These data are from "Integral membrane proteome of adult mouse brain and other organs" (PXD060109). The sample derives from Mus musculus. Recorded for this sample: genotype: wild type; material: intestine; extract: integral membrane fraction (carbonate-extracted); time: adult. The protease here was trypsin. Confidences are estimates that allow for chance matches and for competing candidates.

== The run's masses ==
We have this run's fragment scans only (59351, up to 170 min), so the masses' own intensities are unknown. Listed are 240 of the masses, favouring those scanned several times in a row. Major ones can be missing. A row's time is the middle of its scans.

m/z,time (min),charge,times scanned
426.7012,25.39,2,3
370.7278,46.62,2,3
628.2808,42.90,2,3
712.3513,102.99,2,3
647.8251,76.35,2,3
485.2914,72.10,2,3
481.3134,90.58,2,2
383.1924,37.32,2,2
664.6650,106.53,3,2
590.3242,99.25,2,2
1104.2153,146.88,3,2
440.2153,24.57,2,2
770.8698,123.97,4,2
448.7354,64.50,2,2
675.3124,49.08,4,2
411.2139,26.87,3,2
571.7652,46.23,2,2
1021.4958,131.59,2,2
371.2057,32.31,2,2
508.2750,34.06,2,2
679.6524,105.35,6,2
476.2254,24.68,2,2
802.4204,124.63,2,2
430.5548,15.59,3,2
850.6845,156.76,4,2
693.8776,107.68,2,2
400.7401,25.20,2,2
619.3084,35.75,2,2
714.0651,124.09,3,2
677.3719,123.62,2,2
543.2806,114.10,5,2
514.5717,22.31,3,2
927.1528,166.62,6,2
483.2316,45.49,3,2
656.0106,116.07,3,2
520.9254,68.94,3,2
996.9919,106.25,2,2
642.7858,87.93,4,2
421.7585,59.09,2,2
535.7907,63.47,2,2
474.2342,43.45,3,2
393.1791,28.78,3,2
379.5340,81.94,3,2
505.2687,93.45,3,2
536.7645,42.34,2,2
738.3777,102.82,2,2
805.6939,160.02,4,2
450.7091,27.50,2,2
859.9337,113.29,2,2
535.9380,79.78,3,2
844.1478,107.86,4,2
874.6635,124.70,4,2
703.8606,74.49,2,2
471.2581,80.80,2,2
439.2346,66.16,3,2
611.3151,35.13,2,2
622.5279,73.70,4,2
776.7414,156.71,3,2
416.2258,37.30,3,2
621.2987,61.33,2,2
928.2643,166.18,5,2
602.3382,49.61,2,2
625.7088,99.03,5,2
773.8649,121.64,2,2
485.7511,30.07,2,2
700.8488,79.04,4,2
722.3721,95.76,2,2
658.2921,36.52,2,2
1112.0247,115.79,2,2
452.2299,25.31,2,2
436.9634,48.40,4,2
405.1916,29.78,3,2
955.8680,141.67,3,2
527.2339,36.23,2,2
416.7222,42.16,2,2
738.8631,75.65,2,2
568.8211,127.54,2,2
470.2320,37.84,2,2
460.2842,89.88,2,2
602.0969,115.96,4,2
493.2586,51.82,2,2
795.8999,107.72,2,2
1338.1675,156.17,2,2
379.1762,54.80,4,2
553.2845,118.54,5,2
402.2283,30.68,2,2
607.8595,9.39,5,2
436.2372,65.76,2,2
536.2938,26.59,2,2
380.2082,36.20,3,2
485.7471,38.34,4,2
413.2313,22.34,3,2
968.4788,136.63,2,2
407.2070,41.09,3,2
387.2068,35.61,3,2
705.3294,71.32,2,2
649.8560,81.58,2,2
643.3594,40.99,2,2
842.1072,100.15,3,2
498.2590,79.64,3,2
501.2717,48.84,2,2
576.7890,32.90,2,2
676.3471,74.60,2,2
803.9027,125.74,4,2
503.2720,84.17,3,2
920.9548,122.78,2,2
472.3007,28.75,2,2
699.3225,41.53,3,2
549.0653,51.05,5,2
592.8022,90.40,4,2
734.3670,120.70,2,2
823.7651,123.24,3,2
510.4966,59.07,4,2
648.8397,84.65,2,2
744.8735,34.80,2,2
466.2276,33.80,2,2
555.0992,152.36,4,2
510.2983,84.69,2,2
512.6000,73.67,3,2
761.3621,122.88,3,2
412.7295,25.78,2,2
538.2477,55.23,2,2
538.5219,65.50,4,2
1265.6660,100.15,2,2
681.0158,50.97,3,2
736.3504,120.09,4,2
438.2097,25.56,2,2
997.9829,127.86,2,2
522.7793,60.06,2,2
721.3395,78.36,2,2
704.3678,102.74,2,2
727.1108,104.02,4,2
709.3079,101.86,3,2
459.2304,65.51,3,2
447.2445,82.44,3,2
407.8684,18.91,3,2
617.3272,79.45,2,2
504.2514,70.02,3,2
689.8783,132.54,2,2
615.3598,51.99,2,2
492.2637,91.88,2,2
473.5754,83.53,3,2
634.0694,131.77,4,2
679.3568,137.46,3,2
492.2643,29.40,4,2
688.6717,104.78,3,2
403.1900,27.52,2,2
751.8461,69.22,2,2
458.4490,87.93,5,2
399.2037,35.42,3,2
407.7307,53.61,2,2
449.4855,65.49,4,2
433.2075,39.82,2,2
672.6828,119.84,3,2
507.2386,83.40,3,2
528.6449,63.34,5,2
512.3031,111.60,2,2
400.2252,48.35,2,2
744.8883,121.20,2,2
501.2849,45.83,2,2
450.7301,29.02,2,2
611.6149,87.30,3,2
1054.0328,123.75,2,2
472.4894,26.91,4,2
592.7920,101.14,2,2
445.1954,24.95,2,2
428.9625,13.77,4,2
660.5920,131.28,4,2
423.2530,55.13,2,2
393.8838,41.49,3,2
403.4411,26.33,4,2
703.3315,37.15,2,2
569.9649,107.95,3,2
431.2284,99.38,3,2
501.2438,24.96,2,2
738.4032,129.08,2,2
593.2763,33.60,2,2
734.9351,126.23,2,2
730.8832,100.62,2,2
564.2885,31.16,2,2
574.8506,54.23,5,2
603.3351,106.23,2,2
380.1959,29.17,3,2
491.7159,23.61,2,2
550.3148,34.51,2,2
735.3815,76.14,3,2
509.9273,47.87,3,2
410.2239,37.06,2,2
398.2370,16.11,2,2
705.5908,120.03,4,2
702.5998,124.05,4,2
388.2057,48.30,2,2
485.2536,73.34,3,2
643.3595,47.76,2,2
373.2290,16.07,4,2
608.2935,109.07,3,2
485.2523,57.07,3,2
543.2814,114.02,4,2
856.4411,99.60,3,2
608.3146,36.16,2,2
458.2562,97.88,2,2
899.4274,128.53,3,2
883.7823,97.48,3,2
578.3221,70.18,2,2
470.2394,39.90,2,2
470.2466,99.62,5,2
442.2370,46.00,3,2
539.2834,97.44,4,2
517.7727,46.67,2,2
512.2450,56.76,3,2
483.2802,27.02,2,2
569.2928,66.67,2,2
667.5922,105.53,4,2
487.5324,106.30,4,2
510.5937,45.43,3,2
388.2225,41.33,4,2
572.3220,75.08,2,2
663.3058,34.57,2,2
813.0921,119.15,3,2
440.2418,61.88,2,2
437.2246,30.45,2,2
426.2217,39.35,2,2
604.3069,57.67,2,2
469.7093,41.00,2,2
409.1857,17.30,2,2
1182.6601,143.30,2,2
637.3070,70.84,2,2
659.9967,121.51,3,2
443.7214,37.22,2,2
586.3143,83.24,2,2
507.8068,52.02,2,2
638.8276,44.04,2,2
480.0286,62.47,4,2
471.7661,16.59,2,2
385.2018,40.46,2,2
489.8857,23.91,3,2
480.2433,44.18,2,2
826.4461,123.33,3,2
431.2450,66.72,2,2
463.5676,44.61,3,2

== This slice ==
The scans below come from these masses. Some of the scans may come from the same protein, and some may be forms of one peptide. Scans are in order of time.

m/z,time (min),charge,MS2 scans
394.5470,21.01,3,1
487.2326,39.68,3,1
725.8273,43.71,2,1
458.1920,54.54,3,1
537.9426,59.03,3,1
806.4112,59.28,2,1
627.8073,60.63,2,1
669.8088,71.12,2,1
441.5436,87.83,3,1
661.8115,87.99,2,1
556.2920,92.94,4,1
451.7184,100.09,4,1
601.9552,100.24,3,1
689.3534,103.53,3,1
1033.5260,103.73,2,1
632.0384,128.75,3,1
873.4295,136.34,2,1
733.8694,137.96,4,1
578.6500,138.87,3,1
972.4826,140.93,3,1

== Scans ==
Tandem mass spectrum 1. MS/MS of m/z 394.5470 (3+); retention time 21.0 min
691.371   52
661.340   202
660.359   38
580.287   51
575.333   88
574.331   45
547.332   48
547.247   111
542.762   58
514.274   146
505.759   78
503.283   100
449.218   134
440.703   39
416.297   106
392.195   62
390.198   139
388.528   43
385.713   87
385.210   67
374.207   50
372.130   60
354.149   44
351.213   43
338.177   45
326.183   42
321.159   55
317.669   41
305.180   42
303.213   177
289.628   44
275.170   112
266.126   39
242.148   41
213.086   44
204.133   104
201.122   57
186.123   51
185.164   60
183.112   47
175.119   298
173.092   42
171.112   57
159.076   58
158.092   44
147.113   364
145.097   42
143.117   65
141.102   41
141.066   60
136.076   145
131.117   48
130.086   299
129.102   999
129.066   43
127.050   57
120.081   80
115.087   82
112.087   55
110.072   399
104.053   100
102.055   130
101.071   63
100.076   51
Assignments:
y1 +K	147.11
y2 +G	204.13
y3 +A	275.17
y4 +D	390.20
y5 +L	503.28
b5	580.29
y1-H2O	129.10
y1-NH3	130.09
y2-H2O	186.12
b6-H2O	661.34
a2	158.09
immonium E	102.06
immonium H	110.07
Top candidate: ANHKEVLDAGK
Confidence in the match: high, 99%
Protein: a variant or close relative of Purine nucleoside phosphorylase (Pnp, P23492)

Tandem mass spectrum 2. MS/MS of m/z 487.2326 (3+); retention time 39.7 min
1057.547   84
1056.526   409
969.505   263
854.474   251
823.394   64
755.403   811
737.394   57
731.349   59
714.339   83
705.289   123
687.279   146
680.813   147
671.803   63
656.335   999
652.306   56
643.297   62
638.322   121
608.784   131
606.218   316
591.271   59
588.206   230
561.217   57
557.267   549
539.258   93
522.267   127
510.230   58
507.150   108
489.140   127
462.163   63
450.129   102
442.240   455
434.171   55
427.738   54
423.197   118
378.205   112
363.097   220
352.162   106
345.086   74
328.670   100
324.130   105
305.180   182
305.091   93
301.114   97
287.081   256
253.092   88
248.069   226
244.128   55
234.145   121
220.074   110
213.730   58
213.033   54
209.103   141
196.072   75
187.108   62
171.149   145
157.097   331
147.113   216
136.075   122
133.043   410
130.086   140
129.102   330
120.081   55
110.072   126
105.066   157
Assignments:
y1 +K	147.11
y2 +S	234.15
y3 +A	305.18
y4 +H	442.24
y5 +D	557.27
y6 +V	656.34
y6^2+	328.67
y7 +V	755.40
y7^2+	378.21
y8 +V	854.47
y8^2+	427.74
y9 +D	969.51
y10 +S	1056.53
y11^2+ +C(cam)	608.78
y12^2+ +S	652.31
y13^2+ +G	680.81
b2 +VG	157.10
b3 +S	244.13
b6 +C(cam)SD	606.22
b7 +V	705.29
y1-NH3	130.09
y5-H2O	539.26
y6-H2O	638.32
y7-H2O	737.39
y12-H2O^2+	643.30
y13-H2O^2+	671.80
b6-H2O	588.21
b7-H2O	687.28
a2	129.10
internal HA	209.10
internal SC(cam)-CO	220.07
internal SC(cam)	248.07
internal DH	253.09
internal GSC(cam)-H2O	287.08
internal GSC(cam)	305.09
internal DHA	324.13
internal C(cam)SD-H2O	345.09
internal VDH	352.16
internal C(cam)SD	363.10
internal VDHA	423.20
internal SC(cam)SD	450.13
internal C(cam)SDV	462.16
immonium H	110.07
immonium C(cam)	133.04
Top candidate: VGSC(cam)SDVVVDHASK
Confidence in the match: high, 99%
Protein: Beta-1,4 N-acetylgalactosaminyltransferase 1 (B4galnt1, Q09200)

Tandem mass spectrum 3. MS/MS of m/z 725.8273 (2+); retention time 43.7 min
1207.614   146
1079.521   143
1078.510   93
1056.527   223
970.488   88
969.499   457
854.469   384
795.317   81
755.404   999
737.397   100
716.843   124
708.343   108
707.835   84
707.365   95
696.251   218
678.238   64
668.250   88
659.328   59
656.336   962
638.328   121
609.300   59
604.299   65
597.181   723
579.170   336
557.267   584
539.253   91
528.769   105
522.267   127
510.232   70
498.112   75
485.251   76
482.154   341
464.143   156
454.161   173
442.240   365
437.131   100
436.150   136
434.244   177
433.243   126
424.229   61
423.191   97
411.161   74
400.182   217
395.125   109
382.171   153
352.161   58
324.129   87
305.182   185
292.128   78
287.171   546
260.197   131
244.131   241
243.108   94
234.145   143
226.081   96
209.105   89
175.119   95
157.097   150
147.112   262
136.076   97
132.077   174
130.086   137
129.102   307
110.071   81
Against scan 2, this peptide measures about 9.04 Da lighter. The peaks in common include that scan's y3, y4, y5, y6, y7, y8, y9 and y10. Shifted by that mass: scan 2's b6 to 597.18, b7 to 696.25.
Assignments:
y1 +K	147.11
y2 +S	234.15
y3 +A	305.18
y4 +H	442.24
y5 +D	557.27
y6 +V	656.34
y7 +V	755.40
y8 +V	854.47
y9 +D	969.50
y9^2+	485.25
y10 +S	1056.53
y10^2+	528.77
b2 +VG	157.10
b3 +S	244.13
b4 +C(triox)	395.13
b5 +S	482.15
b6 +D	597.18
b7 +V	696.25
b8 +V	795.32
y1-NH3	130.09
y3-H2O	287.17
y4-H2O	424.23
y5-H2O	539.25
y6-H2O	638.33
y7-H2O	737.40
b5-H2O	464.14
b6-H2O	579.17
b7-H2O	678.24
a2	129.10
a5	454.16
a7	668.25
internal HA	209.11
internal DHA	324.13
internal VDH	352.16
internal DHAS	411.16
immonium H	110.07
Top candidate: VGSC(triox)SDVVVDHASK
Confidence in the match: fairly high, 90%
Protein: Beta-1,4 N-acetylgalactosaminyltransferase 1 (B4galnt1, Q09200)

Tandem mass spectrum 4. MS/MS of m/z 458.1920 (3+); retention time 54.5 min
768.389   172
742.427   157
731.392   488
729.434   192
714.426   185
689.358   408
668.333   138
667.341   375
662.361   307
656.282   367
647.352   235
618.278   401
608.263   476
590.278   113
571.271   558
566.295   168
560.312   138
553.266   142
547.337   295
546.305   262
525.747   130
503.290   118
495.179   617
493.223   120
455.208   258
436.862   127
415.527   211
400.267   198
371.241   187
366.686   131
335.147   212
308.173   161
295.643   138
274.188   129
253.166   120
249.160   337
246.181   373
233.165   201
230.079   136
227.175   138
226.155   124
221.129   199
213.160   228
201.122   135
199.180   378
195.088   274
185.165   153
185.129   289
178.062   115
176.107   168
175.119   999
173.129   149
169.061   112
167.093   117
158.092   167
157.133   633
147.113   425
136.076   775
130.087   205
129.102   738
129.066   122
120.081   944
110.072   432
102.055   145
Assignments:
y1 +R	175.12
y2 +C(cam)	335.15
y3 +C(cam)	495.18
y4 +L	608.26
b2 +GH	195.09
b3 +L	308.17
b4 +M(ox)	455.21
b5 +Y	618.28
y1-NH3	158.09
a2	167.09
a5	590.28
prec-CH4SO^3+	436.86
immonium H	110.07
immonium Y	136.08
Top candidate: GHLM(ox)YM(ox)LC(cam)C(cam)R
Confidence in the match: high, 99%
Protein: a variant or close relative of Alpha-defensin 6/12 (Defa6, P50704)

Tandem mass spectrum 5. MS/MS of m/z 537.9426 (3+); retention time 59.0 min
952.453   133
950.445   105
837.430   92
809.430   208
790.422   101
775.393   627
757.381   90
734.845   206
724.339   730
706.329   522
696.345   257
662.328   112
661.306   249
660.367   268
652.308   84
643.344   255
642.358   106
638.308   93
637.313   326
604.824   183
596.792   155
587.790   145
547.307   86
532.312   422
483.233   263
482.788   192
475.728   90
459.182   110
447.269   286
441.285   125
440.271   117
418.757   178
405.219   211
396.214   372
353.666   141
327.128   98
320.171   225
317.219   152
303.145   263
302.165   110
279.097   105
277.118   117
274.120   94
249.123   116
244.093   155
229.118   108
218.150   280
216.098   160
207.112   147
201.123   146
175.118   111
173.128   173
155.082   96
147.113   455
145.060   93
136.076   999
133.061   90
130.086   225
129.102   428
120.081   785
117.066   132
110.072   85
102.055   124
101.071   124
Assignments:
y1 +K	147.11
y2 +A	218.15
y3 +V	317.22
y5 +SQ	532.31
y6 +Q	660.37
y7 +D	775.39
b2 +YR	320.17
b3 +Y	483.23
b5 +PG	637.31
b6 +S	724.34
b7 +L	837.43
b8 +D	952.45
y1-H2O	129.10
y1-NH3	130.09
y2-NH3	201.12
y6-H2O	642.36
y6-NH3	643.34
y7-H2O	757.38
y12-NH3^2+	638.31
b2-H2O	302.17
b2-NH3	303.15
b6-H2O	706.33
b6-H2O^2+	353.67
a6	696.35
a7	809.43
internal GS-CO	117.07
internal GS	145.06
internal PG	155.08
internal QS	216.10
internal LD	229.12
internal DQ	244.09
internal DQSQ	459.18
immonium Q	101.07
immonium Y	136.08
Top candidate: YRYPGSLDQSQVAK
Confidence in the match: high, 99%
Protein: Beta-1,4 N-acetylgalactosaminyltransferase 1 (B4galnt1, Q09200)

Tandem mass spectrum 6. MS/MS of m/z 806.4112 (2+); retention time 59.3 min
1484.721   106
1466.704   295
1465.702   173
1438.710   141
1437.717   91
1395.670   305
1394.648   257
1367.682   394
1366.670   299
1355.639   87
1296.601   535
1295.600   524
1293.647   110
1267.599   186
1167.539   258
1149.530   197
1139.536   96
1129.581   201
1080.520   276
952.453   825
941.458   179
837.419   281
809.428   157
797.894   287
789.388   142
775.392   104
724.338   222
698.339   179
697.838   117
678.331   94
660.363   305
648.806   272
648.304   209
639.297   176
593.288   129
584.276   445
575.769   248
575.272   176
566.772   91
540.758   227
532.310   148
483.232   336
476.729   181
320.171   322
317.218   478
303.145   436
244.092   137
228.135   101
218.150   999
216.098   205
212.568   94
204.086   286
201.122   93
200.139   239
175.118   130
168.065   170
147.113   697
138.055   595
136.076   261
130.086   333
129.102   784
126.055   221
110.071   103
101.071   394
The same neutral mass as scan 5, at another charge and at about the same time. Recurring here: scan 5's b7, b8, y1, y2, y3, y5, y6 and y7.
Assignments:
y1 +K	147.11
y2 +A	218.15
y3 +V	317.22
y5 +SQ	532.31
y6 +Q	660.36
y7 +D	775.39
y11	1129.58
b2 +YR	320.17
b3 +Y	483.23
b6 +PGS	724.34
b7 +L	837.42
b8 +D	952.45
b8^2+	476.73
b9^2+ +Q	540.76
b10 +S	1167.54
b10^2+	584.28
b11 +Q	1295.60
b11^2+	648.30
b12^2+ +V	697.84
b13 +A	1465.70
y1-H2O	129.10
y1-NH3	130.09
y2-H2O	200.14
y2-NH3	201.12
b2-NH3	303.15
b10-H2O	1149.53
b10-H2O^2+	575.27
b11-H2O^2+	639.30
a7	809.43
a11	1267.60
a13	1437.72
prec-NH3^2+	797.89
internal QS	216.10
internal QV	228.14
internal DQ	244.09
immonium Q	101.07
immonium Y	136.08
b10-H2O^2+ isotope	575.77
b11^2+ isotope	648.81
b12^2+ isotope	698.34
b11 isotope	1296.60
a13 isotope	1438.71
b13 isotope	1466.70
Top candidate: YRYPGSLDQSQVAK
Confidence in the match: high, 99%
Protein: Beta-1,4 N-acetylgalactosaminyltransferase 1 (B4galnt1, Q09200)

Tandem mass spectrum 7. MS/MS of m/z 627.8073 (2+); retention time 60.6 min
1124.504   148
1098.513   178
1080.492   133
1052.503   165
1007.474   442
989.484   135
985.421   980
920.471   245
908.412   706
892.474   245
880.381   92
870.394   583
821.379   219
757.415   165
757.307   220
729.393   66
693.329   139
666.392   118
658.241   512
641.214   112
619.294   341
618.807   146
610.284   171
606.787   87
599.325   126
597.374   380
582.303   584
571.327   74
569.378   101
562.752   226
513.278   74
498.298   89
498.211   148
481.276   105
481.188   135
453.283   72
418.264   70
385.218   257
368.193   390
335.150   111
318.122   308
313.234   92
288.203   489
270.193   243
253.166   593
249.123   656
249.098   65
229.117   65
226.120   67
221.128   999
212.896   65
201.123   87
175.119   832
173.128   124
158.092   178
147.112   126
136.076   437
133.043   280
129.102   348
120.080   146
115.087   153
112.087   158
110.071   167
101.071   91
Assignments:
y1 +R	175.12
y2 +C(cam)	335.15
y3 +Y	498.21
y4 +C(cam)	658.24
y5 +V	757.31
y6 +L	870.39
y7 +D	985.42
b2 +LR	270.19
b3 +D	385.22
b4 +L	498.30
b5 +V	597.37
b6 +C(cam)	757.42
b7 +Y	920.47
b8 +C(cam)	1080.49
y1-NH3	158.09
y2-NH3	318.12
y3-NH3	481.19
y4-NH3	641.21
y8-NH3	1124.50
y8-NH3^2+	562.75
b2-NH3	253.17
b3-NH3	368.19
b4-NH3	481.28
a5	569.38
a7	892.47
a8	1052.50
prec-H2O^2+	618.81
prec-NH3^2+	619.29
internal DL-CO	201.12
internal DL	229.12
immonium R-NH3	112.09
immonium C(cam)	133.04
immonium Y	136.08
Top candidate: LRDLVC(cam)YC(cam)R
Confidence in the match: high, 99%
Protein: Alpha-defensin 6/12 (Defa6, P50704) (or a close relative)

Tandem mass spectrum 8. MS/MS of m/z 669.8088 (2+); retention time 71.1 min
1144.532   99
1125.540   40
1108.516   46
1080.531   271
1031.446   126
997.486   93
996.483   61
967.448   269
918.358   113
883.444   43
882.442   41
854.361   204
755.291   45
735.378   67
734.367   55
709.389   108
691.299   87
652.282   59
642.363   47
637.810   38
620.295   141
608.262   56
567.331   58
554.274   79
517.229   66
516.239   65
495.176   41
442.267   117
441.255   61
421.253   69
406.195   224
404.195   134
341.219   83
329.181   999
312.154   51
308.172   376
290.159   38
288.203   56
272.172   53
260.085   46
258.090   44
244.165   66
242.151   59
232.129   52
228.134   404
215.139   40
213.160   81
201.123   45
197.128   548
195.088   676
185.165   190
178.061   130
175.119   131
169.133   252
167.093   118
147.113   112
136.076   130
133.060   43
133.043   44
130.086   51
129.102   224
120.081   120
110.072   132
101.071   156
Assignments:
y1 +R	175.12
y3 +C(cam)C(cam)	495.18
y4 +L	608.26
y5 +M(ox)	755.29
y6 +Y	918.36
y7 +L	1031.45
y8 +L	1144.53
b2 +GH	195.09
b3 +L	308.17
b4 +L	421.25
y5-CH4SO	691.30
y6-CH4SO	854.36
y7-CH4SO	967.45
y8-CH4SO	1080.53
b3-H2O	290.16
a2	167.09
prec-CH4SO^2+	637.81
immonium H	110.07
immonium C(cam)	133.04
immonium Y	136.08
Top candidate: GHLLYM(ox)LC(cam)C(cam)R
Confidence in the match: high, 99%
Protein: Alpha-defensin 6/12 (Defa6, P50704) (or a close relative)

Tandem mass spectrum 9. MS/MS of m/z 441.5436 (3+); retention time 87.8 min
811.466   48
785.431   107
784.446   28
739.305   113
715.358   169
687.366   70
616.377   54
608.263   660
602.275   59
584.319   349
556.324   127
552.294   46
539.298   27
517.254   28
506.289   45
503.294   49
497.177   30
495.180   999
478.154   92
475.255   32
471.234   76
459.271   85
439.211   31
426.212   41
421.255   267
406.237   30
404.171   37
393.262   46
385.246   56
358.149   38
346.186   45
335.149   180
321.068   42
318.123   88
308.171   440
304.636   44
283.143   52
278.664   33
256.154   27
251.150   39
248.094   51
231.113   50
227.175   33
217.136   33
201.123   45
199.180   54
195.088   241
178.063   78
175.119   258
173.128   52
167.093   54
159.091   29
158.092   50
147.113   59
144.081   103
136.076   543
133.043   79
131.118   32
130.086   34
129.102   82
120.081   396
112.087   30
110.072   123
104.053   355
Compared with scan 8, this peptide measures about 15.99 Da lighter. The peaks in common include scan 8's b2, b3, b4, y1, y3 and y4. Moved by the same mass: scan 8's y5 to 739.31.
Assignments:
y1 +R	175.12
y2 +C(cam)	335.15
y3 +C(cam)	495.18
y3^2+	248.09
y4 +L	608.26
y4^2+	304.64
y5 +M	739.31
b2 +GH	195.09
b3 +L	308.17
b4 +L	421.26
b5 +Y	584.32
b6 +M	715.36
y1-NH3	158.09
y2-NH3	318.12
y3-NH3	478.15
a2	167.09
a4	393.26
a5	556.32
a6	687.37
internal LL-CO	199.18
internal LL	227.18
internal HL	251.15
internal C(cam)C(cam)	321.07
immonium M	104.05
immonium H	110.07
immonium R-NH3	112.09
immonium C(cam)	133.04
immonium Y	136.08
Top candidate: GHLLYMLC(cam)C(cam)R
Confidence in the match: high, 99%
Protein: Alpha-defensin 6/12 (Defa6, P50704) (or a close relative)

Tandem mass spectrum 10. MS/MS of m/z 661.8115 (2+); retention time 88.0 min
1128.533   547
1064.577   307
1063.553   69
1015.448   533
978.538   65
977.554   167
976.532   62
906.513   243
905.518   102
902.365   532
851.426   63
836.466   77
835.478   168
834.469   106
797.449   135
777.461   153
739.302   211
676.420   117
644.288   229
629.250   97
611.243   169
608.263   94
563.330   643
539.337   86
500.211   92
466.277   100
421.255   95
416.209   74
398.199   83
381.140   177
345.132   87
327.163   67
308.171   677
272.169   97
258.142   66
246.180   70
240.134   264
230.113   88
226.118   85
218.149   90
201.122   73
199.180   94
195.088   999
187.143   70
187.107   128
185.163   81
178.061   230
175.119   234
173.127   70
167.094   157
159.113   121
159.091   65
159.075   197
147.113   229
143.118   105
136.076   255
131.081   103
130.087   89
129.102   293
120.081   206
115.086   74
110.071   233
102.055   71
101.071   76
The same neutral mass as scan 9, at another charge and at about the same time. Shared peaks include that scan's b2, b3, b4, y1, y4 and y5.
Assignments:
y1 +R	175.12
y4 +LC(cam)C(cam)	608.26
y5 +M	739.30
y6 +Y	902.37
y7 +L	1015.45
y8 +L	1128.53
b2 +GH	195.09
b3 +L	308.17
b4 +L	421.26
a2	167.09
immonium H	110.07
immonium Y	136.08
Top candidate: GHLLYMLC(cam)C(cam)R
Confidence in the match: high, 99%
Protein: Alpha-defensin 6/12 (Defa6, P50704) (or a close relative)

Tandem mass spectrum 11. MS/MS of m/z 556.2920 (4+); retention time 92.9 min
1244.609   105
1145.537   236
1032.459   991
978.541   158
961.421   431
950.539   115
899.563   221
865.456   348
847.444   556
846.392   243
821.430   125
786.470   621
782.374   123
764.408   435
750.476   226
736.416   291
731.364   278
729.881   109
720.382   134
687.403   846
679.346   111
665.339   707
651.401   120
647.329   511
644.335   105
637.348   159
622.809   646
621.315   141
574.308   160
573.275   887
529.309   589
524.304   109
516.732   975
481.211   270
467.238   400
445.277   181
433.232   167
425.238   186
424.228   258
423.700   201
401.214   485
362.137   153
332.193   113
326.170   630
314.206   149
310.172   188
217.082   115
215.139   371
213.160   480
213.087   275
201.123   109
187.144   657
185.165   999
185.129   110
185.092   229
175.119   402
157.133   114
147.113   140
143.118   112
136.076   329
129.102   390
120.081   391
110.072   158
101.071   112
Assignments:
y1 +R	175.12
y3 +PE	401.21
y4 +K	529.31
y5 +D	644.34
y6 +S	731.36
y7 +D	846.39
y7^2+	423.70
y8 +D	961.42
y8^2+	481.21
y9 +A	1032.46
y9^2+	516.73
y10 +I	1145.54
y10^2+	573.28
y11 +V	1244.61
y11^2+	622.81
y12^2+ +I	679.35
y13^2+ +T	729.88
b3 +RFY	467.24
b5 +PT	665.34
b6 +V	764.41
b7 +T	865.46
b7^2+	433.23
b8 +I	978.54
b5-H2O	647.33
b7-H2O	847.44
b7-H2O^2+	424.23
a5	637.35
a6	736.42
a8	950.54
internal IA-CO	157.13
internal IA	185.13
internal IV-CO	185.17
internal TI-CO	187.14
internal TV	201.12
internal IV	213.16
internal TI	215.14
internal VTI	314.21
immonium F	120.08
immonium Y	136.08
Top candidate: RFYPTVTIVIADDSDKPER
Confidence in the match: high, 99%
Protein: Beta-1,4 N-acetylgalactosaminyltransferase 1 (B4galnt1, Q09200)

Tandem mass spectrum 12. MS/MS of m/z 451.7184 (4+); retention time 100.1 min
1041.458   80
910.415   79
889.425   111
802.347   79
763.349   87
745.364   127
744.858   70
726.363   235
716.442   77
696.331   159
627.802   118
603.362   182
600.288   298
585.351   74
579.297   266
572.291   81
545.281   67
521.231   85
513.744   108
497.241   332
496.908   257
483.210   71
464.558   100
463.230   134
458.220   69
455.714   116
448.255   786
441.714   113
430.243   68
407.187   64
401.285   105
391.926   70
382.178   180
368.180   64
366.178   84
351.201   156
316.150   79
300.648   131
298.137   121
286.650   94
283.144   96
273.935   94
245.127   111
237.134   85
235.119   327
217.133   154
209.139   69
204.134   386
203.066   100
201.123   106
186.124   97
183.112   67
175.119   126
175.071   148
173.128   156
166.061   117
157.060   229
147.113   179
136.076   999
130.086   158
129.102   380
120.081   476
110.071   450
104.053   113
Assignments:
y1 +K	147.11
y2 +G	204.13
y3 +F	351.20
y4 +P	448.26
y5 +M	579.30
y6 +F	726.36
y7 +Y	889.43
y8^2+ +H	513.74
y10^2+ +VE	627.80
y11^2+ +H	696.33
y11^3+	464.56
y12^2+ +P	744.86
y12^3+	496.91
b2 +IS	201.12
b3 +D	316.15
b8^2+	458.22
y1-H2O	129.10
y1-NH3	130.09
y2-H2O	186.12
y4-H2O	430.24
b2-H2O	183.11
b3-H2O	298.14
a2	173.13
internal SD-CO	175.07
internal SD	203.07
internal HV-CO	209.14
internal PF-CO	217.13
internal PH	235.12
internal HV	237.13
internal PF	245.13
internal HVE	366.18
internal PHVE	463.23
internal PHVEH	600.29
internal PHVEHY	763.35
immonium M	104.05
immonium H	110.07
immonium F	120.08
immonium Y	136.08
y12^3+ isotope	497.24
Top candidate: ISDPHVEHYFMPFGK
Confidence in the match: high, 99%
Protein: Beta-1,4 N-acetylgalactosaminyltransferase 1 (B4galnt1, Q09200)

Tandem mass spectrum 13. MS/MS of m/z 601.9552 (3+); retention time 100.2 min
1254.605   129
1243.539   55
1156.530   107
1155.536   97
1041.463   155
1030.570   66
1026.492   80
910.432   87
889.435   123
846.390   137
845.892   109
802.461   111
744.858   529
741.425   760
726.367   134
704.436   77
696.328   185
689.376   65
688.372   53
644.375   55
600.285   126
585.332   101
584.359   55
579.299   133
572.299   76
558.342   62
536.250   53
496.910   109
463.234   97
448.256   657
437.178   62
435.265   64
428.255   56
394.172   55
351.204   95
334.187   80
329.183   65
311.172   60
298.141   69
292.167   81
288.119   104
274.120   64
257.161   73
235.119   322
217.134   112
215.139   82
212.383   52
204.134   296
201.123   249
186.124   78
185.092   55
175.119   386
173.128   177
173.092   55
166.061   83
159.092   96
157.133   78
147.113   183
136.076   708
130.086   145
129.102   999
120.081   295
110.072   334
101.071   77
Same neutral mass as scan 12, at another charge and at about the same time. Recurring here: that scan's y3, y4, y5, y6, y7, y11^2+, y12^2+ and y12^3+.
Assignments:
y1 +K	147.11
y2 +G	204.13
y3 +F	351.20
y4 +P	448.26
y5 +M	579.30
y6 +F	726.37
y7 +Y	889.44
y8 +H	1026.49
y9 +E	1155.54
y10 +V	1254.61
y11^2+ +H	696.33
y12^2+ +P	744.86
y12^3+	496.91
y14^2+ +SD	845.89
b2 +IS	201.12
y1-H2O	129.10
y1-NH3	130.09
y2-H2O	186.12
b3-H2O	298.14
a2	173.13
internal PH	235.12
internal PHV	334.19
internal SDPH	437.18
internal PHVE	463.23
immonium H	110.07
immonium F	120.08
immonium Y	136.08
y14^2+ isotope	846.39
y9 isotope	1156.53
Top candidate: ISDPHVEHYFMPFGK
Confidence in the match: high, 99%
Protein: Beta-1,4 N-acetylgalactosaminyltransferase 1 (B4galnt1, Q09200)

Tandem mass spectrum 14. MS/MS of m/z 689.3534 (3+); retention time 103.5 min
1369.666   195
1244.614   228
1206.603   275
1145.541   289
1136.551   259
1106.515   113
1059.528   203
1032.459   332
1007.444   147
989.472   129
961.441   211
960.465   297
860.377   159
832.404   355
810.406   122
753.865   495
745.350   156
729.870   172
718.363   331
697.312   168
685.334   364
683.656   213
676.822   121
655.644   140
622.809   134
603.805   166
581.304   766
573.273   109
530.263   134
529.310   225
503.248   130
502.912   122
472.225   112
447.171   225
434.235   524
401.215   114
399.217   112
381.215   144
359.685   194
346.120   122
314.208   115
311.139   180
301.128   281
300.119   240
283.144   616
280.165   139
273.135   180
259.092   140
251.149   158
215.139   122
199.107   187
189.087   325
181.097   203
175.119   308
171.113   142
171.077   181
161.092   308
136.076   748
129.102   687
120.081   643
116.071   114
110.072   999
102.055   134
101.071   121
Relative to scan 11, the neutral mass is about 156.10 Da lighter. Recurring here: that scan's y3, y4, y9, y10, y10^2+, y11, y11^2+ and y13^2+. Shifted by that mass: scan 11's b3 to 311.14 (b2 here).
Assignments:
y1 +R	175.12
y3 +PE	401.22
y4 +K	529.31
y9	1032.46
y10 +I	1145.54
y10^2+	573.27
y11 +V	1244.61
y11^2+	622.81
y13^2+ +TI	729.87
b2 +FY	311.14
a2	283.14
internal VTI	314.21
immonium E	102.06
immonium F	120.08
immonium Y	136.08
Top candidate: FYPTVTIVIADDSDKPER
Confidence in the match: high, 99%
Protein: Beta-1,4 N-acetylgalactosaminyltransferase 1 (B4galnt1, Q09200)

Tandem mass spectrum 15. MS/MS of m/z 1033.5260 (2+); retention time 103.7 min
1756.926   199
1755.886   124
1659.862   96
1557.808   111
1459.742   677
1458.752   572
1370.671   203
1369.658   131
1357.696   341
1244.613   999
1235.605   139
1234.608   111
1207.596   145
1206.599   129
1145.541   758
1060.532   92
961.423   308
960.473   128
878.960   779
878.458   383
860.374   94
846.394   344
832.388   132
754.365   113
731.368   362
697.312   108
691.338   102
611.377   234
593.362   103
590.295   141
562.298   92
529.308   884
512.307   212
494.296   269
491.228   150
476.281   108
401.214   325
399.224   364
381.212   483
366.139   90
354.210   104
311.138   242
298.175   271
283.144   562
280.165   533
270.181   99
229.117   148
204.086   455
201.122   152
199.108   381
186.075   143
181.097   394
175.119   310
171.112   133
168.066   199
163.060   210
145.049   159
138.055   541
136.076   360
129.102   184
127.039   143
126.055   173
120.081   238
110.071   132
The same neutral mass as scan 14, at another charge and at about the same time. The peaks in common include that scan's b2, y1, y3, y4, y10 and y11.
Assignments:
y1 +R	175.12
y3 +PE	401.21
y4 +K	529.31
y6 +SD	731.37
y7 +D	846.39
y8 +D	961.42
y10 +IA	1145.54
y11 +V	1244.61
y12 +I	1357.70
y13 +T	1458.75
y14 +V	1557.81
y16^2+ +PT	878.46
b2 +FY	311.14
b4-H2O	491.23
b5-H2O	590.30
b6-H2O	691.34
a2	283.14
internal PT-CO	171.11
internal PT-H2O	181.10
internal PT	199.11
internal TV	201.12
internal PTV-H2O	280.17
internal PTV	298.18
internal PTVT	399.22
internal PTVTI	512.31
internal PTVTIV	611.38
immonium F	120.08
immonium Y	136.08
y16^2+ isotope	878.96
Top candidate: FYPTVTIVIADDSDKPER
Confidence in the match: high, 99%
Protein: Beta-1,4 N-acetylgalactosaminyltransferase 1 (B4galnt1, Q09200)

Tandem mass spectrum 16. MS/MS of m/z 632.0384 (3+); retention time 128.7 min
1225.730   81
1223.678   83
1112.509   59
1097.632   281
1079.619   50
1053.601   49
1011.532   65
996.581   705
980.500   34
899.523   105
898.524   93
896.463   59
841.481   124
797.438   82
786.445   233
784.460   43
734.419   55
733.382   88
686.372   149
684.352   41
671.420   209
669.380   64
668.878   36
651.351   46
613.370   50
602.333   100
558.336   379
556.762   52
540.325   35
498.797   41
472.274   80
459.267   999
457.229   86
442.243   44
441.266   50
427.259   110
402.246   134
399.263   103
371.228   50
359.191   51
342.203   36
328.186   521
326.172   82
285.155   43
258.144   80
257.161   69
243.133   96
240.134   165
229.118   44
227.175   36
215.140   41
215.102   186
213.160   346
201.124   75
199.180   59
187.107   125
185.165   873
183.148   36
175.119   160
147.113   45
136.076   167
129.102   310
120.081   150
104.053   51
Assignments:
y1 +R	175.12
y4 +GAV	402.25
y5 +G	459.27
y6 +V	558.34
y7 +L	671.42
y8 +D	786.45
y9 +L	899.52
y10 +P	996.58
y10^2+	498.80
y11 +T	1097.63
y12 +K	1225.73
y12^2+	613.37
y16^2+	841.48
b2 +LV	213.16
b3 +D	328.19
b4 +V	427.26
b6 +LE	669.38
b8 +KT	898.52
b11 +PLD	1223.68
y2-NH3	257.16
y5-NH3	442.24
y9-H2O^2+	441.27
y11-H2O	1079.62
a2	185.17
a4	399.26
internal VD-CO	187.11
internal LD-CO	201.12
internal VD	215.10
internal LE-CO	215.14
internal LD	229.12
internal EK-H2O	240.13
internal LE	243.13
internal EK	258.14
internal VGGA	285.16
internal PLD	326.17
internal VLE	342.20
internal EKT	359.19
internal LEK	371.23
internal DVLE	457.23
internal LEKT	472.27
Top candidate: LVDVLEKTPLDLVGGAVR
Confidence in the match: high, 99%
Protein: Beta-1,4 N-acetylgalactosaminyltransferase 1 (B4galnt1, Q09200)

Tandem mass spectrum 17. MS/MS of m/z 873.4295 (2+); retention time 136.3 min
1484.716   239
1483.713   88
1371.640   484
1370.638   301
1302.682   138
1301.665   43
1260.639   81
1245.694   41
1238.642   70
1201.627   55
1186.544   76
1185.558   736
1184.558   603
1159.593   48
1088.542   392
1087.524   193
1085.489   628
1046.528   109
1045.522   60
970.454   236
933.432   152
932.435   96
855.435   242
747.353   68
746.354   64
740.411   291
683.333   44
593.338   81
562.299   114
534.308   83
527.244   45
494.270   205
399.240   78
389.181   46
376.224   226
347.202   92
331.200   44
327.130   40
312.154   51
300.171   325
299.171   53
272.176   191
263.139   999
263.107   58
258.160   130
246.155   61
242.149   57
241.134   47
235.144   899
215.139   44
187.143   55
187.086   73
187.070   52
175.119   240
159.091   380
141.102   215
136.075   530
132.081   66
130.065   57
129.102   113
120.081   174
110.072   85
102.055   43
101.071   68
Assignments:
y1 +R	175.12
y2 +A	246.16
y3 +T	347.20
y4 +F	494.27
y5 +V	593.34
y6 +F	740.41
y7 +D	855.44
y8 +D	970.45
y9 +D	1085.49
y10 +V	1184.56
y11 +W	1370.64
y12 +L	1483.71
b2 +YV	263.14
b3 +L	376.22
b4 +W	562.30
a2	235.14
a4	534.31
internal LW-CO	272.18
internal LW	300.17
internal VLW	399.24
immonium F	120.08
immonium Y	136.08
immonium W	159.09
y10 isotope	1185.56
y11 isotope	1371.64
Top candidate: YVLWVDDDFVFTAR
Confidence in the match: high, 99%
Protein: Beta-1,4 N-acetylgalactosaminyltransferase 1 (B4galnt1, Q09200)

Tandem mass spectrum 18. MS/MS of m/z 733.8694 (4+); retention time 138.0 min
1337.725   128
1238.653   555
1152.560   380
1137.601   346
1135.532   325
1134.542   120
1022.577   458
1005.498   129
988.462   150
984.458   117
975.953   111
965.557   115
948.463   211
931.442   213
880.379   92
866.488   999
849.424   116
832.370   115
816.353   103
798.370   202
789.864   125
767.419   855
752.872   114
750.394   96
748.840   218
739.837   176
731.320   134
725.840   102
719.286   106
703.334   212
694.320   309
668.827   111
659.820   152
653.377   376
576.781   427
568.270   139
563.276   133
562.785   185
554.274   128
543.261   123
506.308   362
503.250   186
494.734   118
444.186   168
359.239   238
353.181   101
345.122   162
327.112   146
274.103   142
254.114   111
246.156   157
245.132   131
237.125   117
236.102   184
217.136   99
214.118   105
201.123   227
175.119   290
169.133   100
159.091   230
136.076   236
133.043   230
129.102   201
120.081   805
Assignments:
y1 +R	175.12
y2 +A	246.16
y3 +L	359.24
y4 +F	506.31
y5 +F	653.38
y6 +N	767.42
y7 +V	866.49
y8 +V	965.56
y9 +G	1022.58
y10 +D	1137.60
y11 +T	1238.65
y12 +V	1337.73
b8	948.46
b9 +G	1005.50
b9^2+	503.25
b10 +F	1152.56
b10^2+	576.78
b12^2+ +PS	668.83
b13^2+ +C(cam)	748.84
b14^2+ +V	798.37
b18^2+	984.46
y6-NH3	750.39
b6-NH3	719.29
b7-NH3	832.37
b8-NH3	931.44
b9-NH3	988.46
b9-NH3^2+	494.73
b10-H2O	1134.54
b10-NH3	1135.53
b10-NH3^2+	568.27
b12-H2O^2+	659.82
b13-H2O^2+	739.84
b14-NH3^2+	789.86
b18-NH3^2+	975.95
internal VT	201.12
internal VN	214.12
internal TDG	274.10
internal PSC(cam)-H2O	327.11
internal PSC(cam)	345.12
internal PSC(cam)VV	543.26
immonium F	120.08
immonium C(cam)	133.04
Top candidate: QGFHHELVGFPSC(cam)VVTDGVVNFFLAR
Confidence in the match: high, 99%
Protein: Beta-1,4 N-acetylgalactosaminyltransferase 1 (B4galnt1, Q09200)

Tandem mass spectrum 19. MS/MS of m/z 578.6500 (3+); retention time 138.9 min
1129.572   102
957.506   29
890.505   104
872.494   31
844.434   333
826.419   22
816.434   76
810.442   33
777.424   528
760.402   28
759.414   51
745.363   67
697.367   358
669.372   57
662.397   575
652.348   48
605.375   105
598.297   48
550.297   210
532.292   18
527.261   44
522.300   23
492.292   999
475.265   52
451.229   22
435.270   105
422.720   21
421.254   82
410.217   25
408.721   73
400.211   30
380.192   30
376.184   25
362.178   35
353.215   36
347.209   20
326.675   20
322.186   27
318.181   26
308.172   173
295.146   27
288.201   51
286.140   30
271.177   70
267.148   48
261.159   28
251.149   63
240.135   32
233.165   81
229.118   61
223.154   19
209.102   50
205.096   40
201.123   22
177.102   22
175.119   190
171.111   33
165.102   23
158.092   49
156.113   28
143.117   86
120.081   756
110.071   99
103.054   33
Assignments:
y1 +R	175.12
y2 +L	288.20
y3 +F	435.27
y4 +G	492.29
y5 +L	605.38
y6 +G	662.40
y7 +D	777.42
y8 +L	890.51
b2 +VA	171.11
b3 +H	308.17
b4 +L	421.25
b5 +E	550.30
b6 +F	697.37
b7 +F	844.43
b7^2+	422.72
b10 +LDG	1129.57
y1-NH3	158.09
y2-NH3	271.18
y4-NH3	475.27
y7-H2O	759.41
y7-NH3	760.40
y8-H2O	872.49
b5-H2O	532.29
b7-H2O	826.42
a2	143.12
a5	522.30
a6	669.37
a7	816.43
internal GF-CO	177.10
internal LD-CO	201.12
internal GF	205.10
internal AH	209.10
internal HL-CO	223.15
internal LD	229.12
internal FL-CO	233.17
internal HL	251.15
internal FL	261.16
internal FF-CO	267.15
internal LDG	286.14
internal FF	295.15
internal LGF	318.18
internal AHL	322.19
internal HLE-H2O	362.18
internal FLD	376.18
internal HLE	380.19
internal AHLE	451.23
internal HLEF	527.26
immonium H	110.07
immonium F	120.08
Top candidate: VAHLEFFLDGLGFLR
Confidence in the match: high, 99%
Protein: Beta-1,4 N-acetylgalactosaminyltransferase 1 (B4galnt1, Q09200)

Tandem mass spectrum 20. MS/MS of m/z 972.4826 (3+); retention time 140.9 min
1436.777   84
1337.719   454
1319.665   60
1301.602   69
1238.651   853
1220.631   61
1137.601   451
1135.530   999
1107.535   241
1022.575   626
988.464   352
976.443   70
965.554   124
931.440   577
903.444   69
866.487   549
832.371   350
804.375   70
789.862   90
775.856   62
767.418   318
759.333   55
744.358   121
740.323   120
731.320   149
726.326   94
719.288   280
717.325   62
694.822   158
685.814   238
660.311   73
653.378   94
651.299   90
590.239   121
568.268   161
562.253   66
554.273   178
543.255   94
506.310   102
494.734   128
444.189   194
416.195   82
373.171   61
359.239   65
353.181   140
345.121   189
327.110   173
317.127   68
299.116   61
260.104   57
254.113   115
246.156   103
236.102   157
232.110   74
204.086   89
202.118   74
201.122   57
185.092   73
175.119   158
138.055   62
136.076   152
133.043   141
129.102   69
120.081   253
Relative to scan 18, this peptide measures about 17.02 Da lighter. Recurring here: scan 18's y5, y6, y7, y8, y9, y10, y11 and y12. Shifted by that mass, divided by the ion's charge: scan 18's b8 to 931.44, b9 to 988.46, b9^2+ to 494.73, b10 to 1135.53, b10^2+ to 568.27.
Assignments:
y1 +R	175.12
y2 +A	246.16
y3 +L	359.24
y4 +F	506.31
y5 +F	653.38
y6 +N	767.42
y7 +V	866.49
y8 +V	965.55
y9 +G	1022.58
y10 +D	1137.60
y11 +T	1238.65
y12 +V	1337.72
y13 +V	1436.78
b6	719.29
b7 +L	832.37
b8 +V	931.44
b9 +G	988.46
b9^2+	494.73
b10 +F	1135.53
b10^2+	568.27
b12^2+ +PS	660.31
b13^2+ +C(cam)	740.32
b14^2+ +V	789.86
y11-H2O	1220.63
b12-H2O	1301.60
b12-H2O^2+	651.30
b13-H2O^2+	731.32
a7	804.38
a8	903.44
a10	1107.54
internal PS	185.09
internal VT	201.12
internal C(cam)V-CO	232.11
internal C(cam)V	260.10
internal PSC(cam)-H2O	327.11
internal PSC(cam)	345.12
internal VTDG	373.17
internal PSC(cam)V	444.19
internal PSC(cam)VV	543.26
immonium F	120.08
immonium C(cam)	133.04
Top candidate: (pyro)-QGFHHELVGFPSC(cam)VVTDGVVNFFLAR
Confidence in the match: high, 99%
Protein: Beta-1,4 N-acetylgalactosaminyltransferase 1 (B4galnt1, Q09200)

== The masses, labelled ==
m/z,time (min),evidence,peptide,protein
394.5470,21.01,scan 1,ANHKEVLDAGK,a variant or close relative of Pnp
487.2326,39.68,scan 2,VGSC(cam)SDVVVDHASK,B4galnt1
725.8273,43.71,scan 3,VGSC(triox)SDVVVDHASK,B4galnt1
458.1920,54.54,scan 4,GHLM(ox)YM(ox)LC(cam)C(cam)R,a variant or close relative of Defa6
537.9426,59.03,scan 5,YRYPGSLDQSQVAK,B4galnt1
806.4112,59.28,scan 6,YRYPGSLDQSQVAK,B4galnt1
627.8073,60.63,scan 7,LRDLVC(cam)YC(cam)R,Defa6 (or a close relative)
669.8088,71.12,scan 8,GHLLYM(ox)LC(cam)C(cam)R,Defa6 (or a close relative)
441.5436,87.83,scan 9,GHLLYMLC(cam)C(cam)R,Defa6 (or a close relative)
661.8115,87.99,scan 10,GHLLYMLC(cam)C(cam)R,Defa6 (or a close relative)
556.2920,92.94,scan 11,RFYPTVTIVIADDSDKPER,B4galnt1
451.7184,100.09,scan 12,ISDPHVEHYFMPFGK,B4galnt1
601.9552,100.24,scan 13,ISDPHVEHYFMPFGK,B4galnt1
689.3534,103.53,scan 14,FYPTVTIVIADDSDKPER,B4galnt1
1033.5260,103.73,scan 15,FYPTVTIVIADDSDKPER,B4galnt1
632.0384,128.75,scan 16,LVDVLEKTPLDLVGGAVR,B4galnt1
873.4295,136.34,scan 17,YVLWVDDDFVFTAR,B4galnt1
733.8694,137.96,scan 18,QGFHHELVGFPSC(cam)VVTDGVVNFFLAR,B4galnt1
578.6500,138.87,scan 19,VAHLEFFLDGLGFLR,B4galnt1
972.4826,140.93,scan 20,(pyro)-QGFHHELVGFPSC(cam)VVTDGVVNFFLAR,B4galnt1

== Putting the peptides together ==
- Scans 2, 3, 5, 6, 11, 12, 13, 14, 15, 16, 17, 18, 19 and 20: 9 peptides of Beta-1,4 N-acetylgalactosaminyltransferase 1 (B4galnt1, Q09200). These scans cover residues 301-334, 351-364, 370-387, 417-442, 458-486 and 504-517 of its 533 residues.
- Scans 4, 7, 8, 9 and 10: 3 peptides of Alpha-defensin 6/12 (Defa6, P50704) or of its close relatives.